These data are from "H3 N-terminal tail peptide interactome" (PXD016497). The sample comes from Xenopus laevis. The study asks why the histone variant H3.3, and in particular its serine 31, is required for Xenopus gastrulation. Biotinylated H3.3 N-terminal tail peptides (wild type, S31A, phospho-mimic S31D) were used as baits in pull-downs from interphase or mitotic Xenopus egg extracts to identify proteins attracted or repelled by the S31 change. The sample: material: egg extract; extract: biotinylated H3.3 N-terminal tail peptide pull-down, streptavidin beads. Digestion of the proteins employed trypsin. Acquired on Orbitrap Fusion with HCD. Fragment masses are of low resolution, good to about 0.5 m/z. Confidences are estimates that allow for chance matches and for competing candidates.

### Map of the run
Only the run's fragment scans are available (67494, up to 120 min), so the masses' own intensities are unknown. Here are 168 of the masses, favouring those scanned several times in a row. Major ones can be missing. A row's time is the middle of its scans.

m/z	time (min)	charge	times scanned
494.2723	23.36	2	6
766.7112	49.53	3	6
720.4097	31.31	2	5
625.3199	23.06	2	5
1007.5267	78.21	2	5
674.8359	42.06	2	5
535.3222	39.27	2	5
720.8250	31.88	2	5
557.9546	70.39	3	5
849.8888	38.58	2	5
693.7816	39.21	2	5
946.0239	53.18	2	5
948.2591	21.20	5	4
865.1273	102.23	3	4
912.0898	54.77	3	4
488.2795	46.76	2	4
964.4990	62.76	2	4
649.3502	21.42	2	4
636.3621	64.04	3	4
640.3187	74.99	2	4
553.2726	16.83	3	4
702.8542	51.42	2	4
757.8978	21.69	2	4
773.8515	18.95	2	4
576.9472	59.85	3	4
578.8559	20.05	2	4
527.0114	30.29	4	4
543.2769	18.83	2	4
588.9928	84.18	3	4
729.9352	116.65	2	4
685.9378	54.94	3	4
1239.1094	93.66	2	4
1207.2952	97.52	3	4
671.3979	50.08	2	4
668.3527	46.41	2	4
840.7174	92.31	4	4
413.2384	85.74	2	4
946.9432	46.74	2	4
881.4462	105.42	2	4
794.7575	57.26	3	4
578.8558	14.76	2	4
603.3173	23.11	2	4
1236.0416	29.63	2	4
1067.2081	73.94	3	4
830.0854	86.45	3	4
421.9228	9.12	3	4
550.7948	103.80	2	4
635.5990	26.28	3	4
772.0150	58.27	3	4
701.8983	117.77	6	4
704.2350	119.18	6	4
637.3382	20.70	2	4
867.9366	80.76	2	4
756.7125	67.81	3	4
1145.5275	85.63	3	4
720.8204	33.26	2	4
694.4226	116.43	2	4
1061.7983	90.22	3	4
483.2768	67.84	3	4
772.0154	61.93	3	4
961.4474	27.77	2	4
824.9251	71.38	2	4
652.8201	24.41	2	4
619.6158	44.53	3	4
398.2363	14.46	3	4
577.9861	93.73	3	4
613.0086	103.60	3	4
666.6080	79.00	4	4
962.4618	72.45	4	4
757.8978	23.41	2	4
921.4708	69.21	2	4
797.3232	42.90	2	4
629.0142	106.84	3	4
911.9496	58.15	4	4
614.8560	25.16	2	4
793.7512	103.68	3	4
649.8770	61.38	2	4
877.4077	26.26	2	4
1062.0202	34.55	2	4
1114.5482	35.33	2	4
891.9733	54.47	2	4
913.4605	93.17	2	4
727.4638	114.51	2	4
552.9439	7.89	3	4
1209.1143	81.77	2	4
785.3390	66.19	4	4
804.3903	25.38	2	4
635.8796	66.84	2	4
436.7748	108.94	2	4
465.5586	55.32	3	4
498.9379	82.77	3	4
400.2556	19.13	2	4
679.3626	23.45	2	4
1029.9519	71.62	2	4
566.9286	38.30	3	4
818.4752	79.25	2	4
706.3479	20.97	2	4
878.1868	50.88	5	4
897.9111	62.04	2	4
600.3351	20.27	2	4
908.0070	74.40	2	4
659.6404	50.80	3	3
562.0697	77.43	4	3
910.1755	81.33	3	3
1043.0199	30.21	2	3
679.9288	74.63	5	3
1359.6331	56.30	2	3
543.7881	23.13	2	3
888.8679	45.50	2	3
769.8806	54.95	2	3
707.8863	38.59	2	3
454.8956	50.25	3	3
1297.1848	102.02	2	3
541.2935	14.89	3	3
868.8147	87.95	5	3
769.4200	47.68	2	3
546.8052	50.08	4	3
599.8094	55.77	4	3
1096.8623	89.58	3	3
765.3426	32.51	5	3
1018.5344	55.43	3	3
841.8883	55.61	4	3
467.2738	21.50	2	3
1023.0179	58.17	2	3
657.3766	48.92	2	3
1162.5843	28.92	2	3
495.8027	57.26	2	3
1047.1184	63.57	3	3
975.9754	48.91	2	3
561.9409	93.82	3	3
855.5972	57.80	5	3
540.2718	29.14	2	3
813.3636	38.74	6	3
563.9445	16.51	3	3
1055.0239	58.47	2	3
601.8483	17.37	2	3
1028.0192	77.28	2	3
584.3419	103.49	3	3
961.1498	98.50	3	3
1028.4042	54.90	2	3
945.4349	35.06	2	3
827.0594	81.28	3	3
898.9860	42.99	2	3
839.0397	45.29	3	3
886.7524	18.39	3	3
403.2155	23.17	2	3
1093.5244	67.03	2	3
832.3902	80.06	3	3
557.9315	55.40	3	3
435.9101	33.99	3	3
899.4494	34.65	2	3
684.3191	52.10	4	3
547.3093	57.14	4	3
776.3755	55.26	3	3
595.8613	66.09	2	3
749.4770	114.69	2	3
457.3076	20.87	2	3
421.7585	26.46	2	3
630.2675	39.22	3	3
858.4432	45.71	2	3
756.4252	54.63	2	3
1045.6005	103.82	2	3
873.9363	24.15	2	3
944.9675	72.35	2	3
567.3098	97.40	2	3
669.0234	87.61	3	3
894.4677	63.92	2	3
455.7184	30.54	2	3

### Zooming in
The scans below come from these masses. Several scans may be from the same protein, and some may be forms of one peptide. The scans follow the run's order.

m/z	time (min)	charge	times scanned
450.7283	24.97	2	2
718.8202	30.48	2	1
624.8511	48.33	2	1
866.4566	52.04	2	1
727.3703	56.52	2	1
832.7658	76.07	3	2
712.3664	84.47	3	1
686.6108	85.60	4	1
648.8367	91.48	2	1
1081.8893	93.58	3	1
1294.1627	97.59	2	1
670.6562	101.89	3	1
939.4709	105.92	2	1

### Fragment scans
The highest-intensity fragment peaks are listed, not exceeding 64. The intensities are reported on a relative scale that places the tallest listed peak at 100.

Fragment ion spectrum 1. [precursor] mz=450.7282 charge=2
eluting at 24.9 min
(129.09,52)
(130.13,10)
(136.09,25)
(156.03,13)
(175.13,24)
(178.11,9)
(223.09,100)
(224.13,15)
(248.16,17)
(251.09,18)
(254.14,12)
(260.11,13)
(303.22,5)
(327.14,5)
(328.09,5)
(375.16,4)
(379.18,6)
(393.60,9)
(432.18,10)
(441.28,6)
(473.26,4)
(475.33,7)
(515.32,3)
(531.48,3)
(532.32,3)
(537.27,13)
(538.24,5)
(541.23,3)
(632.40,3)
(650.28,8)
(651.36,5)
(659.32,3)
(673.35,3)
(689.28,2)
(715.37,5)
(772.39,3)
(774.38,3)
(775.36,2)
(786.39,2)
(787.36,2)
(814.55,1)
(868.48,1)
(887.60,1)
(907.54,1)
Assignments: none made
Top hit: no confident match

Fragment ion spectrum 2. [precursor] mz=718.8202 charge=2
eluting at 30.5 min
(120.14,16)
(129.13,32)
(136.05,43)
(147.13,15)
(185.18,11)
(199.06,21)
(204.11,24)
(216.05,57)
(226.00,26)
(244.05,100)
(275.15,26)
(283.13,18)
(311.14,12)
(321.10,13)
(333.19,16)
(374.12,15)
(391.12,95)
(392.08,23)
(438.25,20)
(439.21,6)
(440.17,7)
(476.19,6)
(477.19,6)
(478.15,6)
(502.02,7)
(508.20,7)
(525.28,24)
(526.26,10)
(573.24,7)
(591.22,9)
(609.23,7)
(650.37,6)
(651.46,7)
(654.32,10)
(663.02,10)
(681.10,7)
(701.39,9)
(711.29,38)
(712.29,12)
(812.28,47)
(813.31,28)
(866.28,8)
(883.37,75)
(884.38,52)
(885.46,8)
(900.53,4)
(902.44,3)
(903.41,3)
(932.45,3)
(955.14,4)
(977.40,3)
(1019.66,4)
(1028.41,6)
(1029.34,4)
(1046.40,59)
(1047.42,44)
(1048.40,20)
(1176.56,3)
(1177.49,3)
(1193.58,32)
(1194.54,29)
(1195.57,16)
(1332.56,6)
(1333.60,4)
Assignments: [(147.13, "y1 +K"), (204.11, "y2 +G"), (275.15, "y3 +A"), (438.25, "y4 +Y"), (525.28, "y5 +S"), (654.32, "y6 +E"), (711.29, "y7 +G"), (812.28, "y8 +T"), (883.37, "y9 +A"), (1046.40, "y10 +Y"), (1193.58, "y11 +F"), (244.05, "b2 +NE"), (391.12, "b3 +F"), (129.13, "y1-H2O"), (508.20, "y5-NH3"), (866.28, "y9-NH3"), (1028.41, "y10-H2O"), (1176.56, "y11-NH3"), (226.00, "b2-H2O"), (374.12, "b3-NH3"), (216.05, "a2"), (120.14, "Imm-F"), (136.05, "Imm-Y"), (392.08, "b3 isotope"), (439.21, "y4 isotope"), (526.26, "y5 isotope"), (712.29, "y7 isotope"), (813.31, "y8 isotope"), (884.38, "y9 isotope"), (1047.42, "y10 isotope"), (1194.54, "y11 isotope")]
Top hit: NEFYATGESYAGK (prob. 99%)
Source protein: Probable serine carboxypeptidase CPVL (cpvl.L, A8WH57)

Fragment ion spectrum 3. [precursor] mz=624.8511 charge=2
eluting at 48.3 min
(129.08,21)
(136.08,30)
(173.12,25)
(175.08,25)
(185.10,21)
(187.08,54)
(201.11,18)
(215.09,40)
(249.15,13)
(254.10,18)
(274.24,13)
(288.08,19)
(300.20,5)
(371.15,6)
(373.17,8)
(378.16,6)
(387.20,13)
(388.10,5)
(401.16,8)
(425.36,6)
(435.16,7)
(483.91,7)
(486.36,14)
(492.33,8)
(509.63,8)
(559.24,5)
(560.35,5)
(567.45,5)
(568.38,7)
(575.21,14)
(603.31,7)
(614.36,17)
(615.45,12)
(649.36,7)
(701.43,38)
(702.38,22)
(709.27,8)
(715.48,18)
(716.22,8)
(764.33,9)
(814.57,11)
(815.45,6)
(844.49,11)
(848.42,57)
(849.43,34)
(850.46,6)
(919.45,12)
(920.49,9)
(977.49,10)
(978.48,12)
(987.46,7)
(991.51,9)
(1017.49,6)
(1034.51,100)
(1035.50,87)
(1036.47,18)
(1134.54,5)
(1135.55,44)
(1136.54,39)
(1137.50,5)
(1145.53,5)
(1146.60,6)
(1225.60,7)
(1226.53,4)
Assignments: [(175.08, "y1 +R"), (274.24, "y2 +V"), (387.20, "y3 +I"), (486.36, "y4 +V"), (614.36, "y5 +Q"), (701.43, "y6 +S"), (848.42, "y7 +F"), (977.49, "y8 +E"), (1034.51, "y9 +G"), (1135.55, "y10 +T"), (568.38, "y10++"), (215.09, "b2 +IT"), (401.16, "b4 +GE"), (1017.49, "y9-NH3"), (559.24, "y10-H2O++"), (254.10, "b3-H2O"), (187.08, "a2"), (373.17, "a4"), (702.38, "y6 isotope"), (849.43, "y7 isotope"), (1136.54, "y10 isotope")]
Top hit: ITGEFSQVIVR (prob. 99%)
Source protein: Probable serine carboxypeptidase CPVL (cpvl.L, A8WH57)

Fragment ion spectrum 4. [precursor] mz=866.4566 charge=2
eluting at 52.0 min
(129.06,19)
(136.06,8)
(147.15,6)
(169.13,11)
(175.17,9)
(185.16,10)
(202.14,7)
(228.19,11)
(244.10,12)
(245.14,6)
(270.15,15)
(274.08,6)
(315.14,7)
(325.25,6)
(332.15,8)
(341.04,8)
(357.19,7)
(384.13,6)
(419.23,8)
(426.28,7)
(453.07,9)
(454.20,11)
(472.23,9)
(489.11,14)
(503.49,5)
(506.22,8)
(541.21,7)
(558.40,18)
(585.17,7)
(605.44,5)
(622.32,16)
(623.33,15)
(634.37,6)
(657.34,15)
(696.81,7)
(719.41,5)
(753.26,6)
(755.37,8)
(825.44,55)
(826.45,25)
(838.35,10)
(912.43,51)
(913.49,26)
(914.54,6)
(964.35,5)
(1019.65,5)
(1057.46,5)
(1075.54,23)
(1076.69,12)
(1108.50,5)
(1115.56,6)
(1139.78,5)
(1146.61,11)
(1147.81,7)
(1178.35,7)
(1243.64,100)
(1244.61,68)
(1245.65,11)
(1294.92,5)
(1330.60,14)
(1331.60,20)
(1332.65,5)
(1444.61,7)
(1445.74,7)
Assignments: [(274.08, "y2 +VR"), (558.40, "y5 +GNI"), (825.44, "y8 +PAV"), (912.43, "y9 +S"), (1075.54, "y10 +Y"), (1146.61, "y11 +A"), (1243.64, "y12 +P"), (622.32, "y12++"), (1330.60, "y13 +S"), (1444.61, "y14 +N"), (489.11, "b5"), (541.21, "y5-NH3"), (270.15, "b3-H2O"), (384.13, "b4-H2O"), (472.23, "b5-NH3"), (147.15, "a2"), (175.17, "y1 or b2"), (657.34, "y6 or b7"), (136.06, "Imm-Y"), (826.45, "y8 isotope"), (913.49, "y9 isotope"), (1076.69, "y10 isotope"), (1244.61, "y12 isotope"), (1445.74, "y14 isotope")]
Top hit: SSLNSPAYSPAVGNIVR (prob. 99%)
Source protein: Anillin (XELAEV_18022865mg, A0A974HNK3)

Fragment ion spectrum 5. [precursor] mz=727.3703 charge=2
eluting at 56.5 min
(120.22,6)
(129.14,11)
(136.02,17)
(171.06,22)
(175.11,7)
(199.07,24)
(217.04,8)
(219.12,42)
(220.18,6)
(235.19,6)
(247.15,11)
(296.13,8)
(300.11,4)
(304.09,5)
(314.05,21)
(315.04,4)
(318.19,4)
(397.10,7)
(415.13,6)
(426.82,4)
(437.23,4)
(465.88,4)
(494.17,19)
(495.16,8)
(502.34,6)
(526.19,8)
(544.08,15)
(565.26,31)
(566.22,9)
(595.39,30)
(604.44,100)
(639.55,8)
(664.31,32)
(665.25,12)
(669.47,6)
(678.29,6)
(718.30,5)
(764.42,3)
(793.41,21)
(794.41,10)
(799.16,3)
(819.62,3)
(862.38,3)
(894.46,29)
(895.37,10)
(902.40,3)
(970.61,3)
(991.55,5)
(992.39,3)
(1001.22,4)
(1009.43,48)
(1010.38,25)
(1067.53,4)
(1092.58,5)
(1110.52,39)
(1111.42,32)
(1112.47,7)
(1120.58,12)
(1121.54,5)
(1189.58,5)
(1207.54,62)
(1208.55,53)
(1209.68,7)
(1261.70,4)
Assignments: [(175.11, "y1 +R"), (437.23, "y3 +YV"), (494.17, "y4 +G"), (565.26, "y5 +A"), (664.31, "y6 +V"), (793.41, "y7 +E"), (397.10, "y7++"), (894.46, "y8 +T"), (1009.43, "y9 +D"), (1110.52, "y10 +T"), (1207.54, "y11 +P"), (604.44, "y11++"), (247.15, "b2 +VF"), (991.55, "y9-H2O"), (1092.58, "y10-H2O"), (1189.58, "y11-H2O"), (595.39, "y11-H2O++"), (1261.70, "b12-H2O"), (219.12, "a2"), (718.30, "precursor-H2O++"), (136.02, "Imm-Y"), (495.16, "y4 isotope"), (566.22, "y5 isotope"), (665.25, "y6 isotope"), (794.41, "y7 isotope"), (895.37, "y8 isotope"), (1010.38, "y9 isotope"), (1111.42, "y10 isotope"), (1208.55, "y11 isotope")]
Top hit: VFPTDTEVAGYVR (prob. 99%)
Source protein: Probable serine carboxypeptidase CPVL (cpvl.L, A8WH57)

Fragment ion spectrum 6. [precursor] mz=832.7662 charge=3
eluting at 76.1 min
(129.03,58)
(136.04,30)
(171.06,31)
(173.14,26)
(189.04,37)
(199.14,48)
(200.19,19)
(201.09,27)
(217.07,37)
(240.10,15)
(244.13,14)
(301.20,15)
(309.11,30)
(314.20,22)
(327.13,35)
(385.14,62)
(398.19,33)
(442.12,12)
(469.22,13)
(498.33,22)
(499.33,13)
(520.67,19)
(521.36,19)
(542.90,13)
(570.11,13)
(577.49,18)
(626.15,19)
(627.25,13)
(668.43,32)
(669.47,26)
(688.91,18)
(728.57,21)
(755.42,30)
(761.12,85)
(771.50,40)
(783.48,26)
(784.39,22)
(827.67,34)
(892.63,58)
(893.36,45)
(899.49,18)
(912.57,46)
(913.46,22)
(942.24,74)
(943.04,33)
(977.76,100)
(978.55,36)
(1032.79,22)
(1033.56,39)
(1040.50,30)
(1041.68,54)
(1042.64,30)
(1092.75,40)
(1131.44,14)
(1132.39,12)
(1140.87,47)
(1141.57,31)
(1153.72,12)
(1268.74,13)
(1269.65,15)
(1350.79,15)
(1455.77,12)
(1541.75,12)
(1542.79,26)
Assignments: [(385.14, "y3 +PLR"), (498.33, "y4 +I"), (668.43, "y6 +GI"), (783.48, "y7 +D"), (912.57, "y8 +E"), (1040.50, "y9 +K"), (1153.72, "y10 +I"), (577.49, "y10++"), (1268.74, "y11 +D"), (1541.75, "y14 +SAD"), (771.50, "y14++"), (892.63, "y16++ +EL"), (942.24, "y17++ +V"), (977.76, "y18++ +A"), (1041.68, "y19++ +Q"), (1140.87, "y21++ +PT"), (761.12, "y21+++"), (217.07, "b2 +SE"), (314.20, "b3 +P"), (1032.79, "y19-H2O++"), (189.04, "a2"), (913.46, "y8 isotope")]
Top hit: SEPTQAVELSADDIKEDGIIPLR (prob. 99%)
Source protein: MGC81675 protein (txnl1.S, Q6DDW1)

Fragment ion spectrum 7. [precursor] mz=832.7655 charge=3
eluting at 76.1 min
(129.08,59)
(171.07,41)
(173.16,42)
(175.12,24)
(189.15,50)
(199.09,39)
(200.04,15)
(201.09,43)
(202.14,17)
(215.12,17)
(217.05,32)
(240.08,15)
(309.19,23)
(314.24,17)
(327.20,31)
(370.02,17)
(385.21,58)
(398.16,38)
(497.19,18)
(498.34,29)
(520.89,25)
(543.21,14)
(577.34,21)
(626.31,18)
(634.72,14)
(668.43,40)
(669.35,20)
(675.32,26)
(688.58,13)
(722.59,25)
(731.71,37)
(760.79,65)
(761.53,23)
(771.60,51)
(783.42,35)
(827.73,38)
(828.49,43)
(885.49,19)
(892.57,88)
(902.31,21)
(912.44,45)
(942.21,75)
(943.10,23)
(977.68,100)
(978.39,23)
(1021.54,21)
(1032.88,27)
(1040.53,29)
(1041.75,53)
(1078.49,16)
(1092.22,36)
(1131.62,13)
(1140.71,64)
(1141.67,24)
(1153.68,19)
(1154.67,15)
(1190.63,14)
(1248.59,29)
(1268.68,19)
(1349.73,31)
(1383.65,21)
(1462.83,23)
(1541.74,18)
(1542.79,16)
Same precursor as scan 6 and at about the same time. Shared peaks include scan 6's y14, y14++, y16++, y17++, y18++, y19++, y21++ and y21+++.
Assignments: [(175.12, "y1 +R"), (385.21, "y3 +PL"), (498.34, "y4 +I"), (668.43, "y6 +GI"), (783.42, "y7 +D"), (912.44, "y8 +E"), (1040.53, "y9 +K"), (520.89, "y9++"), (1153.68, "y10 +I"), (577.34, "y10++"), (1268.68, "y11 +D"), (634.72, "y11++"), (1383.65, "y12 +D"), (1541.74, "y14 +SA"), (771.60, "y14++"), (827.73, "y15++ +L"), (892.57, "y16++ +E"), (942.21, "y17++ +V"), (977.68, "y18++ +A"), (1041.75, "y19++ +Q"), (1092.22, "y20++ +T"), (1140.71, "y21++ +P"), (760.79, "y21+++"), (217.05, "b2 +SE"), (314.24, "b3 +P"), (543.21, "b5 +TQ"), (1131.62, "y21-H2O++"), (189.15, "a2"), (626.31, "y11-NH3++ or y11-H2O++"), (669.35, "y6 isotope"), (1154.67, "y10 isotope"), (1542.79, "y14 isotope")]
Top hit: SEPTQAVELSADDIKEDGIIPLR (prob. 99%)
Source protein: MGC81675 protein (txnl1.S, Q6DDW1)

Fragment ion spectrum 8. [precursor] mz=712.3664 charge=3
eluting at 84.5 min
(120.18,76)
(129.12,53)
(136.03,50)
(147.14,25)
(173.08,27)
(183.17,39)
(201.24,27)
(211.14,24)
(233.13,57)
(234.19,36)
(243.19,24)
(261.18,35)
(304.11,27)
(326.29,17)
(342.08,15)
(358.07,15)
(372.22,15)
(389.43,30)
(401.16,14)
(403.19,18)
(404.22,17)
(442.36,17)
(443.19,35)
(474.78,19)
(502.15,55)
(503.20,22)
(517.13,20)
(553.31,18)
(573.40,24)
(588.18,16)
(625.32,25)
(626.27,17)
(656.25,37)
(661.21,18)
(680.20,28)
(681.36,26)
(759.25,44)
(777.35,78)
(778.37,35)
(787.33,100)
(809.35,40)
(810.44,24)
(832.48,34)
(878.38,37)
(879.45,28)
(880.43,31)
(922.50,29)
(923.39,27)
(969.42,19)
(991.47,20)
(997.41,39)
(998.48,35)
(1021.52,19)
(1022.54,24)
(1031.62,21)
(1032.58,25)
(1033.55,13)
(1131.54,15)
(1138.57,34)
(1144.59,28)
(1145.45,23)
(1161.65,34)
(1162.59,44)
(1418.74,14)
Assignments: [(147.14, "y1 +K"), (517.13, "y5"), (680.20, "y6 +Y"), (777.35, "y7 +P"), (389.43, "y7++"), (878.38, "y8 +T"), (991.47, "y9 +L"), (1138.57, "y10 +F"), (502.15, "b4"), (656.25, "b6 +PG"), (787.33, "b7 +M"), (443.19, "b8++ +P"), (997.41, "b9 +L"), (1144.59, "b10 +F"), (129.12, "y1-H2O"), (120.18, "Imm-F"), (136.03, "Imm-Y"), (503.20, "b4 isotope"), (778.37, "y7 isotope"), (1145.45, "b10 isotope")]
Top hit: TREDPGMPLFLTPYLEAGK (prob. 99%)
Source protein: Probable serine carboxypeptidase CPVL (cpvl.L, A8WH57)

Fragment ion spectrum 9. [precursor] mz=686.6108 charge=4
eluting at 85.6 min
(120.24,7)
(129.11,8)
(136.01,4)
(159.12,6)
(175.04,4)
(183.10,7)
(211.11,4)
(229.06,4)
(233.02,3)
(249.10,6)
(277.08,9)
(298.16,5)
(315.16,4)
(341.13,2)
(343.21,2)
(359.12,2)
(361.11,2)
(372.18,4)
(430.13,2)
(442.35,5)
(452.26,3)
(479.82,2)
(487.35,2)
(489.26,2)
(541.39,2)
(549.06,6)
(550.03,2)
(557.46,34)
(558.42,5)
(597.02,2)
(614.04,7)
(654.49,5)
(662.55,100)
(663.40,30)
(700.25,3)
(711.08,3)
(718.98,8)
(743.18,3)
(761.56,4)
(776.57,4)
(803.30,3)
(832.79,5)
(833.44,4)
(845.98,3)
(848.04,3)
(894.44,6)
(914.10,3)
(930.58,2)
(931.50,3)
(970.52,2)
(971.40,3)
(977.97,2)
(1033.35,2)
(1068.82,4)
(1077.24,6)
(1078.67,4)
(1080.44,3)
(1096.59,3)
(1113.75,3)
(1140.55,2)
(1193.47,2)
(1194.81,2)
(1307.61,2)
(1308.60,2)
Assignments: [(175.04, "y1 +R"), (1113.75, "y10"), (557.46, "y10++"), (614.04, "y11++ +L"), (662.55, "y12++ +P"), (718.98, "y13++ +L"), (1077.24, "y19++"), (277.08, "b2 +FE"), (803.30, "b6"), (1193.47, "b9 +FEN"), (1307.61, "b10 +N"), (1096.59, "y10-NH3"), (249.10, "a2"), (159.12, "Imm-W"), (1308.60, "b10 isotope")]
Top hit: FEWKPDFENNLPLPLAESTIARR (prob. 99%)
Source protein: Anillin (XELAEV_18022865mg, A0A974HNK3)

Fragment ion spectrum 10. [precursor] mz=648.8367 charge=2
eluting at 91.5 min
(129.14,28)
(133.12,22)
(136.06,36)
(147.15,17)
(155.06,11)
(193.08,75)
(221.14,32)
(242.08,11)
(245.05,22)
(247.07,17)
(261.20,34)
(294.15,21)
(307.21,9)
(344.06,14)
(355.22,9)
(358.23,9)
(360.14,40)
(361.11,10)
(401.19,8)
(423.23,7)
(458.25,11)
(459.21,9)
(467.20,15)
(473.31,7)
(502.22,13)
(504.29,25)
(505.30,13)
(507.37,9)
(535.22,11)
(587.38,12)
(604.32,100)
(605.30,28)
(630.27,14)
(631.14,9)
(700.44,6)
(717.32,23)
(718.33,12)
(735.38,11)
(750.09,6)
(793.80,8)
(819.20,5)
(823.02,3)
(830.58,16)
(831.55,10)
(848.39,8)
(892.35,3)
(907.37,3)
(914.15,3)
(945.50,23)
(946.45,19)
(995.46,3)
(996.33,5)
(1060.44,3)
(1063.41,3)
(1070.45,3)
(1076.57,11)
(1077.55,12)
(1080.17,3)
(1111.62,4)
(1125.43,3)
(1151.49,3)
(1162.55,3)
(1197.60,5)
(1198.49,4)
Assignments: [(147.15, "y1 +K"), (261.20, "y2 +N"), (360.14, "y3 +V"), (507.37, "y4 +F"), (604.32, "y5 +P"), (717.32, "y6 +L"), (830.58, "y7 +L"), (945.50, "y8 +D"), (473.31, "y8++"), (1076.57, "y9 +M"), (221.14, "b2 +GY"), (467.20, "b4 +MD"), (129.14, "y1-H2O"), (587.38, "y5-NH3"), (700.44, "y6-NH3"), (193.08, "a2"), (136.06, "Imm-Y"), (361.11, "y3 isotope"), (605.30, "y5 isotope"), (718.33, "y6 isotope"), (831.55, "y7 isotope")]
Top hit: GYMDLLPFVNK (prob. 99%)
Source protein: MGC81675 protein (txnl1.S, Q6DDW1)

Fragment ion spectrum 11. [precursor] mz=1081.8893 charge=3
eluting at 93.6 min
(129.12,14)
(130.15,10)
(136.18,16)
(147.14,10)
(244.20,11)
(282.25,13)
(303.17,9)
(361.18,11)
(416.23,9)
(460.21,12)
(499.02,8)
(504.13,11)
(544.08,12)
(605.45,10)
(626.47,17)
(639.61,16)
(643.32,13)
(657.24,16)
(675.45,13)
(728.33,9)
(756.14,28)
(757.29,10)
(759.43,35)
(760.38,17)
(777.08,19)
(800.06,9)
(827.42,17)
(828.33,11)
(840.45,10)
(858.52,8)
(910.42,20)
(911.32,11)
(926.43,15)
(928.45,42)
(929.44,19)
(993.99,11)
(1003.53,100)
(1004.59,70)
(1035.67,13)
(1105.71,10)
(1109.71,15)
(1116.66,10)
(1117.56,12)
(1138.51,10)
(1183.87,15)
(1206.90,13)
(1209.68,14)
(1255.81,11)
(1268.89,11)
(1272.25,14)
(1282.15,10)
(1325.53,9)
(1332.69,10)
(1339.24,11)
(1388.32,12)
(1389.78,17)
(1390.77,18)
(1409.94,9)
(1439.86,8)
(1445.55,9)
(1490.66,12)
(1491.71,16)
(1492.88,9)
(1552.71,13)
Assignments: [(147.14, "y1 +K"), (361.18, "y3 +TL"), (460.21, "y4 +V"), (759.43, "y7 +PTT"), (1003.53, "y9 +PF"), (1116.66, "y10 +I"), (1332.69, "y12 +DT"), (1389.78, "y13 +G"), (1490.66, "y14 +T"), (1109.71, "y22++"), (544.08, "b5"), (657.24, "b6 +I"), (827.42, "b8 +VA"), (928.45, "b9 +T"), (1138.51, "b11 +PL"), (1209.68, "b12 +A"), (605.45, "b12++"), (129.12, "y1-H2O"), (910.42, "b9-H2O"), (1282.15, "b26-H2O++"), (728.33, "a7"), (760.38, "y7 isotope"), (828.33, "b8 isotope"), (911.32, "b9-H2O isotope"), (929.44, "b9 isotope"), (1004.59, "y9 isotope"), (1390.77, "y13 isotope")]
Top hit: FGSHDIVATPLASAADAQTGDTIPFPTTVTLK isolated at M+1 (prob. 95%); alternatively FGSHDIVATPLASAADAQ[Deamidated]TGDTIPFPTTVTLK (prob. 5%)
The extra dalton could be deamidation or an isotope peak.
Source protein: Anillin (XELAEV_18022865mg, A0A974HNK3)

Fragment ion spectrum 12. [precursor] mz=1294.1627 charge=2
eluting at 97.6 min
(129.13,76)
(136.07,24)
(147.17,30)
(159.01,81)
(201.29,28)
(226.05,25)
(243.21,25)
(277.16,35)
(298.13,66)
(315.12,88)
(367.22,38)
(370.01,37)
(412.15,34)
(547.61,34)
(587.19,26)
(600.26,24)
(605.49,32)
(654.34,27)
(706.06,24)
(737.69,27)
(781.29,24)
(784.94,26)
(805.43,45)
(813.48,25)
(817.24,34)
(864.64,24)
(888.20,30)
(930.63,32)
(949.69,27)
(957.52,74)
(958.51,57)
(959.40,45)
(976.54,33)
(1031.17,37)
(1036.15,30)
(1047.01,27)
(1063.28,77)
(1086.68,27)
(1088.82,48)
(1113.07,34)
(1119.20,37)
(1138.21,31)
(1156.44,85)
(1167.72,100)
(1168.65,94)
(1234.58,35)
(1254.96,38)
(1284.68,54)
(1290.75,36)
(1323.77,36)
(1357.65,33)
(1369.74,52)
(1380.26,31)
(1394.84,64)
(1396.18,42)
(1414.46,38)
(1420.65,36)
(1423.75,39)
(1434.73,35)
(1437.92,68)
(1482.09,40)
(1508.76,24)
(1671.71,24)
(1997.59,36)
Assignments: [(547.61, "y5"), (957.52, "y9"), (1167.72, "y11 +PL"), (1394.84, "y13 +NL"), (1508.76, "y14 +N"), (1063.28, "y19++"), (1156.44, "y20++ +W"), (277.16, "b2 +FE"), (1420.65, "b11"), (864.64, "b14++ +PLP"), (159.01, "Imm-W"), (958.51, "y9 isotope")]
Top hit: FEWKPDFENNLPLPLAESTIAR (prob. 90%)
Source protein: Anillin (XELAEV_18022865mg, A0A974HNK3)

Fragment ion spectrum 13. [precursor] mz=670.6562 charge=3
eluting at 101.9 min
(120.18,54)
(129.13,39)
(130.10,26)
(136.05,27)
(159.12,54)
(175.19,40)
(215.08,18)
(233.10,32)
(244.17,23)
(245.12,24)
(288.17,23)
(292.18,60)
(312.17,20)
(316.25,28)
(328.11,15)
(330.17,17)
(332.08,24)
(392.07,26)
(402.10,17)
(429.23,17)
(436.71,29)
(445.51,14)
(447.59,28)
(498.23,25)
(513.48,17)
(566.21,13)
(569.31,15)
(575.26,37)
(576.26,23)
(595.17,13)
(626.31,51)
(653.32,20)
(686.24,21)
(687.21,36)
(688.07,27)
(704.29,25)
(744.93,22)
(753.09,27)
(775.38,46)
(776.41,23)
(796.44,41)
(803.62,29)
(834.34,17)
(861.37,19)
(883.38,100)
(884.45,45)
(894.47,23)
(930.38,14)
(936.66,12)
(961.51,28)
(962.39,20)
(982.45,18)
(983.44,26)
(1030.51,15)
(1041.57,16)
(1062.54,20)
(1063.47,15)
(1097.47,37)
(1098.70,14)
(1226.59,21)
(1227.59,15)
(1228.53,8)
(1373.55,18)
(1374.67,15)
Assignments: [(175.19, "y1 +R"), (312.17, "y2 +H"), (498.23, "y3 +W"), (569.31, "y4 +A"), (626.31, "y5 +G"), (796.44, "y7 +GL"), (883.38, "y8 +S"), (982.45, "y9 +V"), (1097.47, "y10 +D"), (1226.59, "y11 +E"), (1373.55, "y12 +F"), (687.21, "y12++"), (753.09, "y13++ +M"), (803.62, "y14++ +T"), (292.18, "b3 +SGF"), (120.18, "Imm-F"), (159.12, "Imm-W"), (884.45, "y8 isotope"), (1227.59, "y11 isotope"), (1374.67, "y12 isotope")]
Top hit: SGFLTMFEDVSGLGAWHR (prob. 99%)
Source protein: Anillin (XELAEV_18022865mg, A0A974HNK3)

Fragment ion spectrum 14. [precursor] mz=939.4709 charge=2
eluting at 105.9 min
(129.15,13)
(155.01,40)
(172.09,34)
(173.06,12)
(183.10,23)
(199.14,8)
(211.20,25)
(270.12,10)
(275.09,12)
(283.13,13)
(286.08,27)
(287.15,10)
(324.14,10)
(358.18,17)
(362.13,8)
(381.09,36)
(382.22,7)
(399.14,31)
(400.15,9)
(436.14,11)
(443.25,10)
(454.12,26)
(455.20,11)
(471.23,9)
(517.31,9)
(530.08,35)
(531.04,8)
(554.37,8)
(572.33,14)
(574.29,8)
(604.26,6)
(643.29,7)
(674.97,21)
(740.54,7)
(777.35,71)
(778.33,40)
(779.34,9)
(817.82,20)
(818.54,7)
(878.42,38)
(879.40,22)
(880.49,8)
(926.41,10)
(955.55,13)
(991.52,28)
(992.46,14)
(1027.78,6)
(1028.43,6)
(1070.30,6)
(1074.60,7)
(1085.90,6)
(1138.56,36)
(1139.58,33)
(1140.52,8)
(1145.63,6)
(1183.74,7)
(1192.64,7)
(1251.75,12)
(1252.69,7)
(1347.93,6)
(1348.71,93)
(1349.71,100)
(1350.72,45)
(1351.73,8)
Relative to scan 8, this peptide measures about 257.15 Da lighter. Shared peaks include that scan's y5, y7, y8, y9 and y10. Moved by the same mass: scan 8's b6 to 399.14 (b4 here), b7 to 530.08 (b5 here).
Assignments: [(275.09, "y3 +AGK"), (517.31, "y5 +LE"), (777.35, "y7 +PY"), (878.42, "y8 +T"), (991.52, "y9 +L"), (1138.56, "y10 +F"), (1251.75, "y11 +L"), (1348.71, "y12 +P"), (674.97, "y12++"), (740.54, "y13++ +M"), (399.14, "b4"), (530.08, "b5 +M"), (129.15, "y1-H2O"), (324.14, "b3-H2O"), (381.09, "b4-H2O"), (382.22, "b4-H2O isotope"), (400.15, "b4 isotope"), (531.04, "b5 isotope"), (778.33, "y7 isotope"), (879.40, "y8 isotope"), (992.46, "y9 isotope"), (1139.58, "y10 isotope"), (1252.69, "y11 isotope")]
Top hit: EDPGMPLFLTPYLEAGK (prob. 99%)
Source protein: Probable serine carboxypeptidase CPVL (cpvl.L, A8WH57)

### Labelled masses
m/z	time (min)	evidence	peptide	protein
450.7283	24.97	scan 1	no label	-
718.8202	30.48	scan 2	NEFYATGESYAGK	cpvl.L
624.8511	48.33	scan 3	ITGEFSQVIVR	cpvl.L
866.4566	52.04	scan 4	SSLNSPAYSPAVGNIVR	Anillin (A0A974HNK3)
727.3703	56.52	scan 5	VFPTDTEVAGYVR	cpvl.L
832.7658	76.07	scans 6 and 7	SEPTQAVELSADDIKEDGIIPLR	txnl1.S
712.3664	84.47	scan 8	TREDPGMPLFLTPYLEAGK	cpvl.L
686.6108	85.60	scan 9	FEWKPDFENNLPLPLAESTIARR	Anillin (A0A974HNK3)
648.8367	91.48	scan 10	GYMDLLPFVNK	txnl1.S
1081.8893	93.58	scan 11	FGSHDIVATPLASAADAQTGDTIPFPTTVTLK isolated at M+1	Anillin (A0A974HNK3)
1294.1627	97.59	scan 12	FEWKPDFENNLPLPLAESTIAR	Anillin (A0A974HNK3)
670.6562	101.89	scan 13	SGFLTMFEDVSGLGAWHR	Anillin (A0A974HNK3)
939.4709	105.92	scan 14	EDPGMPLFLTPYLEAGK	cpvl.L

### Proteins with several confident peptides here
- Scans 2, 3, 5, 8 and 14: 5 peptides of Probable serine carboxypeptidase CPVL (cpvl.L, A8WH57). These scans cover residues 42-60, 203-215 and 428-451 of its 481 residues.
- Scans 4, 9, 11, 12 and 13: 5 peptides of Anillin (XELAEV_18022865mg, A0A974HNK3). These scans cover residues 137-159, 577-608, 653-669 and 721-738 of its 864 residues.
- Scans 6, 7 and 10: 2 peptides of MGC81675 protein (txnl1.S, Q6DDW1). These scans cover residues 122-132 and 212-234 of its 289 residues.